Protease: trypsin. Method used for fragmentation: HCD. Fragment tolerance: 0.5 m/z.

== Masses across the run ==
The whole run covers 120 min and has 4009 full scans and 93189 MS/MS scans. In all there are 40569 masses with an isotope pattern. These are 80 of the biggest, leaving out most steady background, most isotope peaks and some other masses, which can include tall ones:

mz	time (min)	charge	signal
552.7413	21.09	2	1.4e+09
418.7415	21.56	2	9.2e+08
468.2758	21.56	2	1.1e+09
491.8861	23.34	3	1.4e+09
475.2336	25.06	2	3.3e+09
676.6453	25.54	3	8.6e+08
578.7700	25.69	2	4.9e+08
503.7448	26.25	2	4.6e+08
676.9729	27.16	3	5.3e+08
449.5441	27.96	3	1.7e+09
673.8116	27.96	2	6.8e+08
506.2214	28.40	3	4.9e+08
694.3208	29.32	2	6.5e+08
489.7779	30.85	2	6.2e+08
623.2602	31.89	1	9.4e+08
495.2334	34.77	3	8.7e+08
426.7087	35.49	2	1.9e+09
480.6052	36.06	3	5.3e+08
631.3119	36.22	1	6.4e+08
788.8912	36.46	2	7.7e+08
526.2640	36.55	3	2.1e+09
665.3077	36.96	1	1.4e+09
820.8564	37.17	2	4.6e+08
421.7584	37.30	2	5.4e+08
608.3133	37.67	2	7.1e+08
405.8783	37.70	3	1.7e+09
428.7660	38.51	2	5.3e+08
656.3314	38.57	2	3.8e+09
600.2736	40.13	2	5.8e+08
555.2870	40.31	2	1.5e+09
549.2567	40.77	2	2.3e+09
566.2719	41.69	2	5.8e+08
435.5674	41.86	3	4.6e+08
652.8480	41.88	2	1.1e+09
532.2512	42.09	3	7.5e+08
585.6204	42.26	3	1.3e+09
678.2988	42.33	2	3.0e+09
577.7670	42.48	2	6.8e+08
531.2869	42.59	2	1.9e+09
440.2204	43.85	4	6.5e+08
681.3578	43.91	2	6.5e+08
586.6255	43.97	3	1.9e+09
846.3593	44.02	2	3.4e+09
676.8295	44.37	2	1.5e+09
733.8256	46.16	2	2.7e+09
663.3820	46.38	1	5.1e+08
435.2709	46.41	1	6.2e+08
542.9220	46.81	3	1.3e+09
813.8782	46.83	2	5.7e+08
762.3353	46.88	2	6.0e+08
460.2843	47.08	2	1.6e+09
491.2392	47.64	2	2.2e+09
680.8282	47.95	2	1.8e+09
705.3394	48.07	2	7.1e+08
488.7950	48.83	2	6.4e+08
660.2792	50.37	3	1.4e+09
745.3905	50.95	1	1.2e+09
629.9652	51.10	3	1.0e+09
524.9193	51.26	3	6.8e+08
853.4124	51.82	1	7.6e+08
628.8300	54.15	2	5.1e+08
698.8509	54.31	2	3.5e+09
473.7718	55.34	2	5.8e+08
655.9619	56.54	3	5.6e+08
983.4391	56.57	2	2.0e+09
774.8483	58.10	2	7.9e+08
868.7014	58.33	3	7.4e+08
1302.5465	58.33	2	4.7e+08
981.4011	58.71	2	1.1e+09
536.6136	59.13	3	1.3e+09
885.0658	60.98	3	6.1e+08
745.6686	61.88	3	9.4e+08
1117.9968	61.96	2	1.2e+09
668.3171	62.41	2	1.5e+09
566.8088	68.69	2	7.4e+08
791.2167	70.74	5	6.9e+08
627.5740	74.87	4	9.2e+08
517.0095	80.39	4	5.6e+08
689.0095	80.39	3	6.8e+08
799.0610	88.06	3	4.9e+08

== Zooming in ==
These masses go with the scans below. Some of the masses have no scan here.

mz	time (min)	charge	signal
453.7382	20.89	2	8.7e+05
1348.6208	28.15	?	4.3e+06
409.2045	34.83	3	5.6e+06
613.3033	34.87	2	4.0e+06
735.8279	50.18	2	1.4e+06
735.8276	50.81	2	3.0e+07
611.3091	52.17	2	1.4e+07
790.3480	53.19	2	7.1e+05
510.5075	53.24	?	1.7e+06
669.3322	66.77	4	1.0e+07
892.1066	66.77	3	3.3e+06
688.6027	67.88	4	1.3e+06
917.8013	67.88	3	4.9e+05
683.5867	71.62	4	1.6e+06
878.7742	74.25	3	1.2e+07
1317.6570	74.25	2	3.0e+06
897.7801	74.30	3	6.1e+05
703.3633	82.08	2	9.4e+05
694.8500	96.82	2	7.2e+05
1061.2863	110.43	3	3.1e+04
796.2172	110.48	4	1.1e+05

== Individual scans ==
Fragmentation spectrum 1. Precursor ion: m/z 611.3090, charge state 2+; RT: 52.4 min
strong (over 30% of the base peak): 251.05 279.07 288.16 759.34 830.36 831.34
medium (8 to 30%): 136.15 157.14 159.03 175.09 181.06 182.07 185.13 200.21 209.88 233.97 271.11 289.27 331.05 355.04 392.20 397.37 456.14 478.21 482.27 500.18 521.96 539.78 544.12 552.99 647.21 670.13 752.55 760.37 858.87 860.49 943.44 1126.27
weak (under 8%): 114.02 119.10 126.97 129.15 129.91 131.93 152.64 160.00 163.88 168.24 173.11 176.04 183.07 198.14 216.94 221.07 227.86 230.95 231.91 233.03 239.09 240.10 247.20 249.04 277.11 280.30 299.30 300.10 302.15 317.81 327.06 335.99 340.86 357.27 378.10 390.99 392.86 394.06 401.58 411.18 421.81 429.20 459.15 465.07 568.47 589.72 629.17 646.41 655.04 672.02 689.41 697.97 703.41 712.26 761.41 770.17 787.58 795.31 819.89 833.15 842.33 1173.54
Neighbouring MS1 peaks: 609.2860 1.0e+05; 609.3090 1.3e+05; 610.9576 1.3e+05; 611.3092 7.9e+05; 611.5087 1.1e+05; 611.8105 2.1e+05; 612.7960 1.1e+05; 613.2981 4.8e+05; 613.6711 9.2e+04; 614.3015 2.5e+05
Ions assigned: y1 (175.09) | y2 (288.16) | y6 (759.34) | y7 (830.36) | y8 (943.44) | b2 (279.07) | b3 (392.20) | y1-H2O (157.14) | y2-NH3 (271.11) | a2 (251.05) | imm Y (136.15) | y6 isotope (760.37) | y7 isotope (831.34)
Top candidate: DYIALNEDLR
Certainty: 90%

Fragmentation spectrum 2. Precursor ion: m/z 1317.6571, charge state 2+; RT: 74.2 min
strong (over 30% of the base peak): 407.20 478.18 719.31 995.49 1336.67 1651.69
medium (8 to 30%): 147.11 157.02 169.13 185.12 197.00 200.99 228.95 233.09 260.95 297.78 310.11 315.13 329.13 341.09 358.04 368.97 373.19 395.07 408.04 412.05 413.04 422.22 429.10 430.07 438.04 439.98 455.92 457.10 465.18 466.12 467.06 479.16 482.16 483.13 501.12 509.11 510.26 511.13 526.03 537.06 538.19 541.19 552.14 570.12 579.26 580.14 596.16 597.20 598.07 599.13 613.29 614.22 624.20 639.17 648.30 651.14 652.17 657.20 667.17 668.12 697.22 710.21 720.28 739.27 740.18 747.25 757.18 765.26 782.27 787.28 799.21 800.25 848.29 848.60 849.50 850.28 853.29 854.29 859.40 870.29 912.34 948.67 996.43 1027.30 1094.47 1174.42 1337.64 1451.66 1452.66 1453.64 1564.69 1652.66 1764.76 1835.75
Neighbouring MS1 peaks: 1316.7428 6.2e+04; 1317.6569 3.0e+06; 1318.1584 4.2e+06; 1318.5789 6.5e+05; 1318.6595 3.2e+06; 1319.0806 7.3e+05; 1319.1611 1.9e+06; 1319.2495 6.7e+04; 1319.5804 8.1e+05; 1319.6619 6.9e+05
Ions assigned: y1 (147.11) | y2 (310.11) | y3 (407.20) | y4 (478.18) | y6 (648.30) | y7 (719.31) | y8 (848.29) | y9 (995.49) | y10 (1094.47) | y13 (1336.67) | y14 (1451.66) | y15 (1564.69) | y16 (1651.69) | y17 (1764.76) | y18 (1835.75) | b2 (185.12) | b6 (613.29) | b8 (799.21) | b9 (870.29) | b5-H2O (466.12) | b6-NH3 (596.16) | b7-NH3 (667.17) | b8-NH3 (782.27) | b9-NH3 (853.29) | a2 (157.02) | y3 isotope (408.04) | y4 isotope (479.16) | y7 isotope (720.28) | b9-NH3 isotope (854.29) | y9 isotope (996.43) | y13 isotope (1337.64) | y14 isotope (1452.66) | y16 isotope (1652.66)
Top candidate: AIANNEADAISLDGGQVFEAGLAPYK
Certainty: 99%

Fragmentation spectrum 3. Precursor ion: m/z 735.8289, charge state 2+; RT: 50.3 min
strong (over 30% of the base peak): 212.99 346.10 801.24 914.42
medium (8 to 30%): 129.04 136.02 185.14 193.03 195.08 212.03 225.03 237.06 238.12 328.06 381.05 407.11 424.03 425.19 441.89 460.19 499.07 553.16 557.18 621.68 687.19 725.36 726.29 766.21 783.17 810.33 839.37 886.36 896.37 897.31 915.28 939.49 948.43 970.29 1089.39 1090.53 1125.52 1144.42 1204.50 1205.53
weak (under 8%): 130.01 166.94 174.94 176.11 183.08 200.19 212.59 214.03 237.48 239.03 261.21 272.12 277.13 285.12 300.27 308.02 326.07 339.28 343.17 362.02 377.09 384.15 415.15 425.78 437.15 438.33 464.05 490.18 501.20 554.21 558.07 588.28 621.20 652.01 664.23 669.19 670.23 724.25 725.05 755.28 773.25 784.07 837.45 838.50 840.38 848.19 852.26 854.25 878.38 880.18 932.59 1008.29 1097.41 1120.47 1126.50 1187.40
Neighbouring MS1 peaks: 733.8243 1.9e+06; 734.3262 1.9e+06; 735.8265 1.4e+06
Ions assigned: y3 (346.10) | y4 (460.19) | y5 (557.18) | y6 (670.23) | b2 (225.03) | b3 (326.07) | b4 (425.19) | b6 (687.19) | b7 (801.24) | b8 (914.42) | b10 (1125.52) | y3-H2O (328.06) | b3-H2O (308.02) | b4-H2O (407.11) | b8-H2O (896.37) | b11-H2O (1204.50) | b11-NH3 (1205.53) | a8 (886.36) | y5 isotope (558.07) | b8-H2O isotope (897.31) | b8 isotope (915.28) | b10 isotope (1126.50)
Top candidate: HSTVFDNLPNPDD
Certainty: 99%

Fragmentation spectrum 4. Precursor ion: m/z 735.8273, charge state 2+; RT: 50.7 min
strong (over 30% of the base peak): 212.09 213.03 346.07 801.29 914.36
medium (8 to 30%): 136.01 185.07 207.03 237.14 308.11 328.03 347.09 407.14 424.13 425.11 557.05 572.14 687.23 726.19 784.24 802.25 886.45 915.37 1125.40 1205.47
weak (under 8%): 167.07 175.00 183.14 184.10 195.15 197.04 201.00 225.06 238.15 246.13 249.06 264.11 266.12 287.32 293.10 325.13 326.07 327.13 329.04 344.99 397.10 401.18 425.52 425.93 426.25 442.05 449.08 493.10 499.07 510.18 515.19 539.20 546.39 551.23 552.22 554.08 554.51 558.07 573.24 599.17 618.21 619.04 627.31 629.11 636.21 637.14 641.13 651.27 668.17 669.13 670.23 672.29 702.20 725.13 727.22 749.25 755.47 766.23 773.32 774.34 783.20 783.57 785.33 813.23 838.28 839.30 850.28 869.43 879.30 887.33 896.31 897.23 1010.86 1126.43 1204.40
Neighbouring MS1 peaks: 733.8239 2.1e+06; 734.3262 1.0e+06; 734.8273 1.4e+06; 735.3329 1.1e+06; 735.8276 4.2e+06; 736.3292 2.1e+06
Same precursor as scan 3 and at about the same time. The peaks in common include scan 3's b4, b6, b7, b8, b10, y3, y5 and y6.
Ions assigned: y2 (249.06) | y3 (346.07) | y5 (557.05) | y6 (670.23) | y7 (784.24) | b2 (225.06) | b3 (326.07) | b4 (425.11) | b5 (572.14) | b6 (687.23) | b7 (801.29) | b8 (914.36) | b10 (1125.40) | y3-H2O (328.03) | y4-H2O (442.05) | y5-H2O (539.20) | y7-H2O (766.23) | b2-H2O (207.03) | b3-H2O (308.11) | b4-H2O (407.14) | b7-H2O (783.20) | b8-H2O (896.31) | b8-NH3 (897.23) | b11-H2O (1204.40) | b11-NH3 (1205.47) | a2 (197.04) | a4 (397.10) | y5 isotope (558.07) | b5 isotope (573.24) | y7 isotope (785.33) | b7 isotope (802.25) | b8 isotope (915.37) | b10 isotope (1126.43)
Top candidate: HSTVFDNLPNPDD
Certainty: 99%

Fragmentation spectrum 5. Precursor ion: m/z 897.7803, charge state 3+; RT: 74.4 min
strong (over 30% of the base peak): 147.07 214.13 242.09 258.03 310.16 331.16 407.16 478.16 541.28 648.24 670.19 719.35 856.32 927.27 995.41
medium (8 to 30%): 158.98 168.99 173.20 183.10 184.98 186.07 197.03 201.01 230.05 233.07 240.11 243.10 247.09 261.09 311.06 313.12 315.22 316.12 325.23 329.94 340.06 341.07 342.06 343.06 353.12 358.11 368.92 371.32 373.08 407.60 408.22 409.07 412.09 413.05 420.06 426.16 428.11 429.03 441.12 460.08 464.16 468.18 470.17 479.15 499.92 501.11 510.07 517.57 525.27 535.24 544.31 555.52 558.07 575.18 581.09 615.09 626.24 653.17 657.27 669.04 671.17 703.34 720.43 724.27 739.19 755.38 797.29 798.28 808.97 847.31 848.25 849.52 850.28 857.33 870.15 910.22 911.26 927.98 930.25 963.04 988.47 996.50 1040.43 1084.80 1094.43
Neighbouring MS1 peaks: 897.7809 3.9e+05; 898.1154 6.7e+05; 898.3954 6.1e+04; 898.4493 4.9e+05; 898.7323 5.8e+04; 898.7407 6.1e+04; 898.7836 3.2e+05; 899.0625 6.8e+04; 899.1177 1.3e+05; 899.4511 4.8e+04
Compared with scan 2, this peptide measures about 57.02 Da heavier. Shared peaks include that scan's y1, y2, y3, y4, y6, y7, y9 and y10. Shifted by that mass: that scan's b2 to 242.09, b6 to 670.19, b8 to 856.32, b9 to 927.27.
Ions assigned: y1 (147.07) | y2 (310.16) | y3 (407.16) | y4 (478.16) | y6 (648.24) | y7 (719.35) | y9 (995.41) | y10 (1094.43) | b2 (242.09) | b3 (313.12) | b5 (541.28) | b6 (670.19) | b8 (856.32) | b9 (927.27) | b10 (1040.43) | b7-NH3 (724.27) | a2 (214.13) | b6 isotope (671.17) | y7 isotope (720.43) | b8 isotope (857.33) | y9 isotope (996.50)
Top candidate: (cam)-AIANNEADAISLDGGQVFEAGLAPYK
Certainty: 70%

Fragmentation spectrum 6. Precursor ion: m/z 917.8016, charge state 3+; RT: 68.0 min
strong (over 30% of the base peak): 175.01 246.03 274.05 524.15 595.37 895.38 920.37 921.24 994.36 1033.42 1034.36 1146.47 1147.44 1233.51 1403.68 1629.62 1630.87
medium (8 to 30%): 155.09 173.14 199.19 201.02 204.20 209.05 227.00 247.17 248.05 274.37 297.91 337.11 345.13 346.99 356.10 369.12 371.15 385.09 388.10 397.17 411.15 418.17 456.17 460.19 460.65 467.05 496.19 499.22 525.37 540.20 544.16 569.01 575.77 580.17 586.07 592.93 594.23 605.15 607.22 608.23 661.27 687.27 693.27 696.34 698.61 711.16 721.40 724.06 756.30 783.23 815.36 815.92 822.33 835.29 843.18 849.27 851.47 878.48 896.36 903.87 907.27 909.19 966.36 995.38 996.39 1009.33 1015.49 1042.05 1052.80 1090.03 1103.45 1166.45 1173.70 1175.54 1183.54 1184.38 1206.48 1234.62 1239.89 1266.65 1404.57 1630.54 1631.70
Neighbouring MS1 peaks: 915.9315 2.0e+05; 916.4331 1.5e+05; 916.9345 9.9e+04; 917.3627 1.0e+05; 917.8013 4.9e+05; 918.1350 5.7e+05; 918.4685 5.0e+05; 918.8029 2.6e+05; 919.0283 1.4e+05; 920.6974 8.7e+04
Ions assigned: y1 (175.01) | y3 (346.99) | y4 (460.19) | y5 (607.22) | y7 (822.33) | y9 (1033.42) | y10 (1146.47) | y11 (1233.51) | y13 (1403.68) | y15 (1629.62) | y15 2+ (815.36) | y22 2+ (1183.54) | b2 (274.05) | b4 (524.15) | b5 (595.37) | b8 (895.38) | b9 (994.36) | b3-H2O (369.12) | a2 (246.03) | a4 (496.19) | a9 (966.36) | b8 isotope (896.36) | b9 isotope (995.38) | y9 isotope (1034.36) | y10 isotope (1147.44) | y11 isotope (1234.62) | y13 isotope (1404.57) | y15 isotope (1630.54)
Top candidate: C(cam)IIHAENGVKPEGLSLNPSQFLGDR
Certainty: 99%

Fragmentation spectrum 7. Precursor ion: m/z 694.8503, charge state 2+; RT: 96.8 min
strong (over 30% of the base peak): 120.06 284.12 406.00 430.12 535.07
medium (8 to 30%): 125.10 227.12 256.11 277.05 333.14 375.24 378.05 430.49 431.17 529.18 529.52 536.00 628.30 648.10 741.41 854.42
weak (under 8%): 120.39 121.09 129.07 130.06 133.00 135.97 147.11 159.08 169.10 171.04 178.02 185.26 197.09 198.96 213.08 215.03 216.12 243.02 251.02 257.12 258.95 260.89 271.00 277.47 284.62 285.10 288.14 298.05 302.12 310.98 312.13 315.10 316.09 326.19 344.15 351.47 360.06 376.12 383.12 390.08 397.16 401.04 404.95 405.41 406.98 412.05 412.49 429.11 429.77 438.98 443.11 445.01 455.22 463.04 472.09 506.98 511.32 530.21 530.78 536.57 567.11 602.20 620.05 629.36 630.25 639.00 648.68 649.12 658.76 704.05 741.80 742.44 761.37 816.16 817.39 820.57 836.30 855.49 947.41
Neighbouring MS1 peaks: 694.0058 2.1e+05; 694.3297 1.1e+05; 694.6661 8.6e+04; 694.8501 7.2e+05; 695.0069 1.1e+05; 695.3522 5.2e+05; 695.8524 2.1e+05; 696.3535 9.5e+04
Ions assigned: y1 (147.11) | y2 (333.14) | y3 (430.12) | y4 (529.18) | y5 (628.30) | y6 (741.41) | y7 (854.42) | b2 (258.95) | b3 (406.00) | b4 (535.07) | b5 (648.10) | b6 (761.37) | y1-H2O (129.07) | y2-NH3 (316.09) | a3 (378.05) | a4 (506.98) | imm F (120.06) | imm W (159.08) | b3 isotope (406.98) | b4 isotope (536.00) | y5 isotope (629.36) | y7 isotope (855.49)
Top candidate: C(pyrocam)DFEILVVPWK
Certainty: 70%

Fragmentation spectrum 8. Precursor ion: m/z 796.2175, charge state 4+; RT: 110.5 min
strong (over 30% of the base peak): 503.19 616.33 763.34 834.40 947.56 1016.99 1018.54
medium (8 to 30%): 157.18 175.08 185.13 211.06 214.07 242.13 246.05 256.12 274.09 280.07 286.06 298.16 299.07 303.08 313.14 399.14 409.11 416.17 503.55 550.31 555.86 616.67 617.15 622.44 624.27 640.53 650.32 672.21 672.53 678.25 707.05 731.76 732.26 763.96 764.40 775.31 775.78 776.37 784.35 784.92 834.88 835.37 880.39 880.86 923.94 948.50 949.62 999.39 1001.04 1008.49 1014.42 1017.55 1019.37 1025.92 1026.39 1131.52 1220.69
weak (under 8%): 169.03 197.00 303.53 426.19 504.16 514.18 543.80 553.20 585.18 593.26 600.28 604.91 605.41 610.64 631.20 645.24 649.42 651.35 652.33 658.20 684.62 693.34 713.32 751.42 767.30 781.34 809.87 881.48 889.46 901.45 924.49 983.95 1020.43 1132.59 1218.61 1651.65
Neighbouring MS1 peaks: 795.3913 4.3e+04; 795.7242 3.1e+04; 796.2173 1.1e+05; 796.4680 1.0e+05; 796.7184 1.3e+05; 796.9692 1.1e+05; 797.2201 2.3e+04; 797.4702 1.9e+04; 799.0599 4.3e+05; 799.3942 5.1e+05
Ions assigned: y1 (175.08) | y2 (246.05) | y3 (303.08) | y4 (416.17) | y5 (503.19) | y6 (616.33) | y7 (763.34) | y8 (834.40) | y9 (947.56) | y10 (1018.54) | y11 (1131.52) | y12 (1218.61) | b2 (242.13) | b3 (313.14) | b4 (426.19) | b11 (1220.69) | b14 2+ (784.35) | b15 3+ (555.86) | b16 2+ (889.46) | b17 3+ (622.44) | b19 2+ (1026.39) | y3-NH3 (286.06) | y4-NH3 (399.14) | b6-H2O (650.32) | b17-H2O 2+ (923.94) | b19-H2O 2+ (1016.99) | a2 (214.07) | b3 2+ or y1-H2O (157.18) | y9 isotope (948.50) | y10 isotope (1019.37) | y11 isotope (1132.59)
Top candidate: QLALKNPNKNVIFSPLSVSIALAFLSLGAR
Certainty: 99%

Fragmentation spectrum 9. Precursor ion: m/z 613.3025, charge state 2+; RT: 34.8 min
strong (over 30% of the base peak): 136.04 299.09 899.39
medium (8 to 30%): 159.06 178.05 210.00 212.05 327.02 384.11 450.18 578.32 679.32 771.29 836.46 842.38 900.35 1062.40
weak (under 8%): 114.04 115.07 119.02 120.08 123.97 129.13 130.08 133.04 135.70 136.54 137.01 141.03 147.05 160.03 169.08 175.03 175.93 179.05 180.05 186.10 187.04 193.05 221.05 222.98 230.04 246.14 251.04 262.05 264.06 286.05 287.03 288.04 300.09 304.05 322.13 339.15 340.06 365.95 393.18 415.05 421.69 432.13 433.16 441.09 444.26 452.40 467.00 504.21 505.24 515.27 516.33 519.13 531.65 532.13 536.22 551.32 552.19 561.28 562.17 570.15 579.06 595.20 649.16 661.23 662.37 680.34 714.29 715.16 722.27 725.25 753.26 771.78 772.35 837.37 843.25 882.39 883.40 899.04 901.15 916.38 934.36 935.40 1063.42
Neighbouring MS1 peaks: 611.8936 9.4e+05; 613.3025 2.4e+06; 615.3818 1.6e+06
Ions assigned: y1 (147.05) | y3 (450.18) | y5 (578.32) | y6 (679.32) | y7 (842.38) | y8 (899.39) | b2 (327.02) | b3 (384.11) | y1-H2O (129.13) | y3-NH3 (433.16) | y5-NH3 (561.28) | y6-NH3 (662.37) | y8-NH3 (882.39) | a2 (299.09) | y9 or b9-NH3 (1062.40) | y6 isotope (680.34) | y7 isotope (843.25) | y8-NH3 isotope (883.40) | y8 isotope (900.35)
Top candidate: YYGYTGAFRK
Certainty: 99%

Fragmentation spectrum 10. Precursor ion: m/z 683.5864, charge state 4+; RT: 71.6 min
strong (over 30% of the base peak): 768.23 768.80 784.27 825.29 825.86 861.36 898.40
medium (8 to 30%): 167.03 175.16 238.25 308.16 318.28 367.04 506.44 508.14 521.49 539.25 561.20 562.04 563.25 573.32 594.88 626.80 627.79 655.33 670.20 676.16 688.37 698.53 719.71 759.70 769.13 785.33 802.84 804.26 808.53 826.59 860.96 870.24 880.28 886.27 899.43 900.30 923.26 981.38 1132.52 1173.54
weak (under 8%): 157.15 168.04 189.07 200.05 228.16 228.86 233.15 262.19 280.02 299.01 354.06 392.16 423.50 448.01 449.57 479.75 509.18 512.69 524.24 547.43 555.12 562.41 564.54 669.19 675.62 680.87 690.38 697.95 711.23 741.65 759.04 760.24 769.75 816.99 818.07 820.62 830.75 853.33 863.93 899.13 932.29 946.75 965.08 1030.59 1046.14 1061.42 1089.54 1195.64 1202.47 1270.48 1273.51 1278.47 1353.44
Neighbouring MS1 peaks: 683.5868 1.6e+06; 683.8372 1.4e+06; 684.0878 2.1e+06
Ions assigned: y1 (175.16) | y4 (561.20) | y5 (690.38) | y6 (853.33) | y7 (981.38) | y9 2+ (626.80) | y11 2+ (719.71) | y12 2+ (768.23) | y13 2+ (825.29) | y14 2+ (861.36) | b2 (308.16) | b4 (508.14) | b5 (655.33) | b6 (784.27) | b7 (898.40) | b8 2+ (506.44) | b7-H2O (880.28) | a1 (167.03) | a2 (280.02) | b4 isotope (509.18) | y4 isotope (562.04) | b6 isotope (785.33)
Top candidate: (cam)-HLTVFENLANPADRDQYELLC(cam)R
Certainty: 55%
Competing matches: H(cam)LTVFENLANPADRDQYELLC(cam)R - 20%
Positional isomers that this scan does not fully resolve.

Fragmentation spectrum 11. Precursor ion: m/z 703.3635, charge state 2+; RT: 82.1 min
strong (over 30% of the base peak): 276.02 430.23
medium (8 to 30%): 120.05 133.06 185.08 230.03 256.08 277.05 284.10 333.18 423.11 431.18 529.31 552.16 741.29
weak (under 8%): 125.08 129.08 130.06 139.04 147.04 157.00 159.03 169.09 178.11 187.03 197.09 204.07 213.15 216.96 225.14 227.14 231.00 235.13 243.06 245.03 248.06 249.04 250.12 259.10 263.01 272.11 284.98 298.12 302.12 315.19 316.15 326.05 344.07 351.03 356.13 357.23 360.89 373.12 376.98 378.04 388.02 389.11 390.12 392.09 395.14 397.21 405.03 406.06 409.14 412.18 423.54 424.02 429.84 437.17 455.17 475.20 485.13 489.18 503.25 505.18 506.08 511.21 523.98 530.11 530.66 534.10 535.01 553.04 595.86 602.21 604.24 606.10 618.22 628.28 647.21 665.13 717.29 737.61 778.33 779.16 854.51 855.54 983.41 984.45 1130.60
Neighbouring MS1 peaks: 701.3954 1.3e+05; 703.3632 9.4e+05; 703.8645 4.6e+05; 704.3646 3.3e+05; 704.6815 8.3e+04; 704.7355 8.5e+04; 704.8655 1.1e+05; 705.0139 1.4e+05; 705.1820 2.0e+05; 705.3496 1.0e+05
Ions assigned: y1 (147.04) | y2 (333.18) | y3 (430.23) | y4 (529.31) | y5 (628.28) | y6 (741.29) | y7 (854.51) | y9 (1130.60) | b2 (276.02) | b3 (423.11) | b4 (552.16) | b5 (665.13) | b6 (778.33) | y1-H2O (129.08) | y2-NH3 (316.15) | y3-H2O (412.18) | b3-H2O (405.03) | b4-H2O (534.10) | b5-H2O (647.21) | a1 (133.06) | a2 (248.06) | a3 (395.14) | imm F (120.05) | imm W (159.03) | y3 isotope (431.18) | y4 isotope (530.11) | b4 isotope (553.04) | y7 isotope (855.54)
Top candidate: C(cam)DFEILVVPWK
Certainty: 99%

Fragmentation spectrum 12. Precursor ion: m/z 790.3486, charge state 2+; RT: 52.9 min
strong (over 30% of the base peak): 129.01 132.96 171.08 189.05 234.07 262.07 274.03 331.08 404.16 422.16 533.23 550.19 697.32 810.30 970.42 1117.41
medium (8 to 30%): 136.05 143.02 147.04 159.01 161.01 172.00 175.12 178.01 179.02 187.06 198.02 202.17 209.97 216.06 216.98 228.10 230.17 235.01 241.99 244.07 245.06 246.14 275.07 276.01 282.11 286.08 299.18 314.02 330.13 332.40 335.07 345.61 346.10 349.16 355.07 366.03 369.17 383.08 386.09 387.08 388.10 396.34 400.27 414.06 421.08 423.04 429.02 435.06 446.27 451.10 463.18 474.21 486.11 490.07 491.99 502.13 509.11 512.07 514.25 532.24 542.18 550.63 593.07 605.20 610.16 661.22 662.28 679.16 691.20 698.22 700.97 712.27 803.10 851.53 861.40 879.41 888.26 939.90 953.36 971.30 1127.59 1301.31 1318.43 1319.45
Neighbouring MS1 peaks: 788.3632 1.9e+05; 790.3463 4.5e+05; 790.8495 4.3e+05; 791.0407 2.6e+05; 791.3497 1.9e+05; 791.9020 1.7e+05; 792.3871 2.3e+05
Ions assigned: y1 (147.04) | y3 (335.07) | y4 (422.16) | y5 (550.19) | y6 (697.32) | y7 (810.30) | y8 (970.42) | y9 (1117.41) | b2 (262.07) | b4 (463.18) | b5 (610.16) | y1-H2O (129.01) | y2-H2O (216.06) | y4-H2O (404.16) | y5-H2O (532.24) | y5-NH3 (533.23) | y8-NH3 (953.36) | b2-H2O (244.07) | b3-H2O (331.08) | b5-NH3 (593.07) | a1 (132.96) | a4 (435.06) | y2 or a2 (234.07) | b3 or y6 2+ (349.16) | y4 isotope (423.04) | y6 isotope (698.22) | y8 isotope (971.30)
Top candidate: C(cam)TSNFC(cam)LFQSTSK
Certainty: 99%

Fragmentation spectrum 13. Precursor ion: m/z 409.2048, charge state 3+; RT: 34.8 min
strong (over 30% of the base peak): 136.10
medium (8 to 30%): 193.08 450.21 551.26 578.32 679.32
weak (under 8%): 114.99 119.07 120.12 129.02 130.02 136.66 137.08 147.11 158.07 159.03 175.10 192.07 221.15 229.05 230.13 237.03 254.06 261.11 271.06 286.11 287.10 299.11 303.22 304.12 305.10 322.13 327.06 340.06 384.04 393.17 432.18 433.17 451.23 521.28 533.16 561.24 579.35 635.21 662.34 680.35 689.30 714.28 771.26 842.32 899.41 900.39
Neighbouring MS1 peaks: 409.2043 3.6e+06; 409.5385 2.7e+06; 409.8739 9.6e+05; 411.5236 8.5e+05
Same neutral mass as scan 9, in a different charge state and at about the same time. Recurring here: scan 9's y1, y3, y5, y6 and y8.
Ions assigned: y1 (147.11) | y3 (450.21) | y4 (521.28) | y5 (578.32) | y6 (679.32) | y8 (899.41) | y2-NH3 (286.11) | y5-NH3 (561.24) | y6-NH3 (662.34) | a2 (299.11) | b3 2+ or y5 3+ (193.08) | imm Y (136.10) | y3 isotope (451.23) | y5 isotope (579.35) | y6 isotope (680.35) | y8 isotope (900.39)
Top candidate: YYGYTGAFRK
Certainty: 99%

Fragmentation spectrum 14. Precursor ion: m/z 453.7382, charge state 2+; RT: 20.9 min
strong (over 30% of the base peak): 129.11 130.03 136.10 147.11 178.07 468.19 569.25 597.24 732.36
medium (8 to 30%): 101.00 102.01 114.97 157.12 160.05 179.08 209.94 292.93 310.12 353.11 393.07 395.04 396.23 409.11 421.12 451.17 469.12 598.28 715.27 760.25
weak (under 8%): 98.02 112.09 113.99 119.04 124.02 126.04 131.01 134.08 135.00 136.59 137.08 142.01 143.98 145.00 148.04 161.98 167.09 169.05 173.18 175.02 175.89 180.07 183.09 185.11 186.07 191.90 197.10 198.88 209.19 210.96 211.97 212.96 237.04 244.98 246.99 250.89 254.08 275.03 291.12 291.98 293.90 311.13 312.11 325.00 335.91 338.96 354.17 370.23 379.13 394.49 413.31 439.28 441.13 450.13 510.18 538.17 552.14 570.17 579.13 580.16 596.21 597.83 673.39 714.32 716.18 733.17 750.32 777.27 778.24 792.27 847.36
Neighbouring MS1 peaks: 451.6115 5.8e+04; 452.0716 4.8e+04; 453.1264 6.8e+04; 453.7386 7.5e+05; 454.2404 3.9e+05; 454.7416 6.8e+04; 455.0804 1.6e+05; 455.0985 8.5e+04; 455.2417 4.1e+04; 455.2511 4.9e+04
Ions assigned: y1 (147.11) | y2 (310.12) | y6 (750.32) | b2 (254.08) | b3 (353.11) | b4 (468.19) | b5 (597.24) | b6 (760.25) | y3-H2O (421.12) | b2-NH3 (237.04) | b4-NH3 (451.17) | a1 (129.11) | imm Y (136.10) | b3 isotope (354.17) | b4 isotope (469.12)
Top candidate: RPVDEYK
Certainty: 99%

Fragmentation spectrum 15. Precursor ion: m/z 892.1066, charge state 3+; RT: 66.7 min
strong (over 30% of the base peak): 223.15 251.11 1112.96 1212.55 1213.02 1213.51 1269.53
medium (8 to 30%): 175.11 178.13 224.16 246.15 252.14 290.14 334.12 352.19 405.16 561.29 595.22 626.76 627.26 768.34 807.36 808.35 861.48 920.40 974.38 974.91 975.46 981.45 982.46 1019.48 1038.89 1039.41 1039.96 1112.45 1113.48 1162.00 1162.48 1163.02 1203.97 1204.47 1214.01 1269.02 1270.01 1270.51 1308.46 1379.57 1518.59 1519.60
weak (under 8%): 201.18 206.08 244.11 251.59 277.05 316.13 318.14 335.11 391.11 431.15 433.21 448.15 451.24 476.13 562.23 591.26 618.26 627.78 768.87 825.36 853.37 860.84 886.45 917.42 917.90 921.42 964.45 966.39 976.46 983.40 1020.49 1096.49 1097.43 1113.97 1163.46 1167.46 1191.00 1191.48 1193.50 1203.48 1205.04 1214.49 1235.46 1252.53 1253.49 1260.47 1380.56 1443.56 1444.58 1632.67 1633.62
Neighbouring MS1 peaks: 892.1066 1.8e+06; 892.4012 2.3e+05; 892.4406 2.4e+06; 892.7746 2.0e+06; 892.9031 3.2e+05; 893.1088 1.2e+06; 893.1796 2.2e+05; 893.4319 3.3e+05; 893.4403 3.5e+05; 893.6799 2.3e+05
Ions assigned: y1 (175.11) | y3 (448.15) | y4 (561.29) | y6 (853.37) | y7 (981.45) | y8 (1096.49) | y9 (1252.53) | y9 2+ (626.76) | y12 2+ (768.34) | y13 2+ (825.36) | y14 2+ (860.84) | y15 2+ (917.42) | y16 2+ (974.91) | y17 2+ (1039.41) | y18 2+ (1112.96) | y20 2+ (1213.02) | y21 2+ (1269.53) | b2 (251.11) | b3 (352.19) | b4 (451.24) | y2-NH3 (318.14) | y3-NH3 (431.15) | y7-NH3 (964.45) | y9-NH3 (1235.46) | b3-H2O (334.12) | b4-H2O (433.21) | a2 (223.15) | y4 isotope (562.23) | y7 isotope (982.46) | y8 isotope (1097.43) | y9 isotope (1253.49)
Top candidate: HLTVFENLANPADRDQYELLC(cam)R
Certainty: 99%

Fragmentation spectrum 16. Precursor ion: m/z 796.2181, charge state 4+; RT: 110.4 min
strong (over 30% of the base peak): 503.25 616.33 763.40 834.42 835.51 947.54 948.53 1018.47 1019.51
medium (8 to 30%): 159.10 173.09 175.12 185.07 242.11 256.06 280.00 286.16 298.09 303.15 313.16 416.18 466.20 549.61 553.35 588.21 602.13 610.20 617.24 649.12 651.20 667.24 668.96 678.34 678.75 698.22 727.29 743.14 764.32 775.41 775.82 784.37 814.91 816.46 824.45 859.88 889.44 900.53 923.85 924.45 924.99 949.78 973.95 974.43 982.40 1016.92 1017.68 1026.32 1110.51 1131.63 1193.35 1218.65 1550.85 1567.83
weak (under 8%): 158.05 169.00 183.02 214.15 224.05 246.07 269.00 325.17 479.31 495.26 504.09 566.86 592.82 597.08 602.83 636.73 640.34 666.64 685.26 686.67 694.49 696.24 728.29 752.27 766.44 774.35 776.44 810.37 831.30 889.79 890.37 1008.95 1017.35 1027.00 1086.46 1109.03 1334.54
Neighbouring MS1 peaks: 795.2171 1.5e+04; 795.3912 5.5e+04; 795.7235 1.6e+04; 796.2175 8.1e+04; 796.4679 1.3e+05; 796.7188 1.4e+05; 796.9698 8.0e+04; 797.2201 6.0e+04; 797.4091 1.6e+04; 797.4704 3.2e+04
The same precursor as scan 8 and at about the same time. Shared peaks include that scan's y5, y6, y7, y8, y9, y10, y11 and y12.
Ions assigned: y1 (175.12) | y2 (246.07) | y3 (303.15) | y4 (416.18) | y5 (503.25) | y6 (616.33) | y7 (763.40) | y8 (834.42) | y9 (947.54) | y10 (1018.47) | y11 (1131.63) | y12 (1218.65) | b2 (242.11) | b3 (313.16) | b14 (1567.83) | b14 2+ (784.37) | b16 2+ (889.44) | b18 2+ (982.40) | b19 2+ (1026.32) | y1-NH3 (158.05) | y3-NH3 (286.16) | y8-H2O (816.46) | b2-H2O (224.05) | b14-NH3 (1550.85) | a2 (214.15) | a6 (640.34) | b15-NH3 2+ or b15-H2O 2+ (824.45) | y5 isotope (504.09) | y6 isotope (617.24) | y7 isotope (764.32) | y8 isotope (835.51) | y9 isotope (948.53) | y10 isotope (1019.51)
Top candidate: QLALKNPNKNVIFSPLSVSIALAFLSLGAR
Certainty: 99%

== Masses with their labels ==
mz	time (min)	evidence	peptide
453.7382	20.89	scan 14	RPVDEYK
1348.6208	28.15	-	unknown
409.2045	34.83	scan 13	YYGYTGAFRK
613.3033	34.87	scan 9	YYGYTGAFRK
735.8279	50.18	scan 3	HSTVFDNLPNPDD
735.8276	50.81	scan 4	HSTVFDNLPNPDD
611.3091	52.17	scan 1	DYIALNEDLR
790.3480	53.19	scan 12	C(cam)TSNFC(cam)LFQSTSK
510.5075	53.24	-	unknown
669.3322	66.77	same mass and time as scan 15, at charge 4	HLTVFENLANPADRDQYELLC(cam)R
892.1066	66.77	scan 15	HLTVFENLANPADRDQYELLC(cam)R
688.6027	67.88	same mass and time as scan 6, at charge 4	C(cam)IIHAENGVKPEGLSLNPSQFLGDR
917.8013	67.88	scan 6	C(cam)IIHAENGVKPEGLSLNPSQFLGDR
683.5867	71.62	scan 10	(cam)-HLTVFENLANPADRDQYELLC(cam)R (uncertain)
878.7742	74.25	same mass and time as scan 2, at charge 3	AIANNEADAISLDGGQVFEAGLAPYK
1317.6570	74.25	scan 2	AIANNEADAISLDGGQVFEAGLAPYK
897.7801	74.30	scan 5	(cam)-AIANNEADAISLDGGQVFEAGLAPYK (uncertain)
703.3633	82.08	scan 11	C(cam)DFEILVVPWK
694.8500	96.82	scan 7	C(pyrocam)DFEILVVPWK (uncertain)
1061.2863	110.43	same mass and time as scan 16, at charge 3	QLALKNPNKNVIFSPLSVSIALAFLSLGAR
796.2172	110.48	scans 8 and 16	QLALKNPNKNVIFSPLSVSIALAFLSLGAR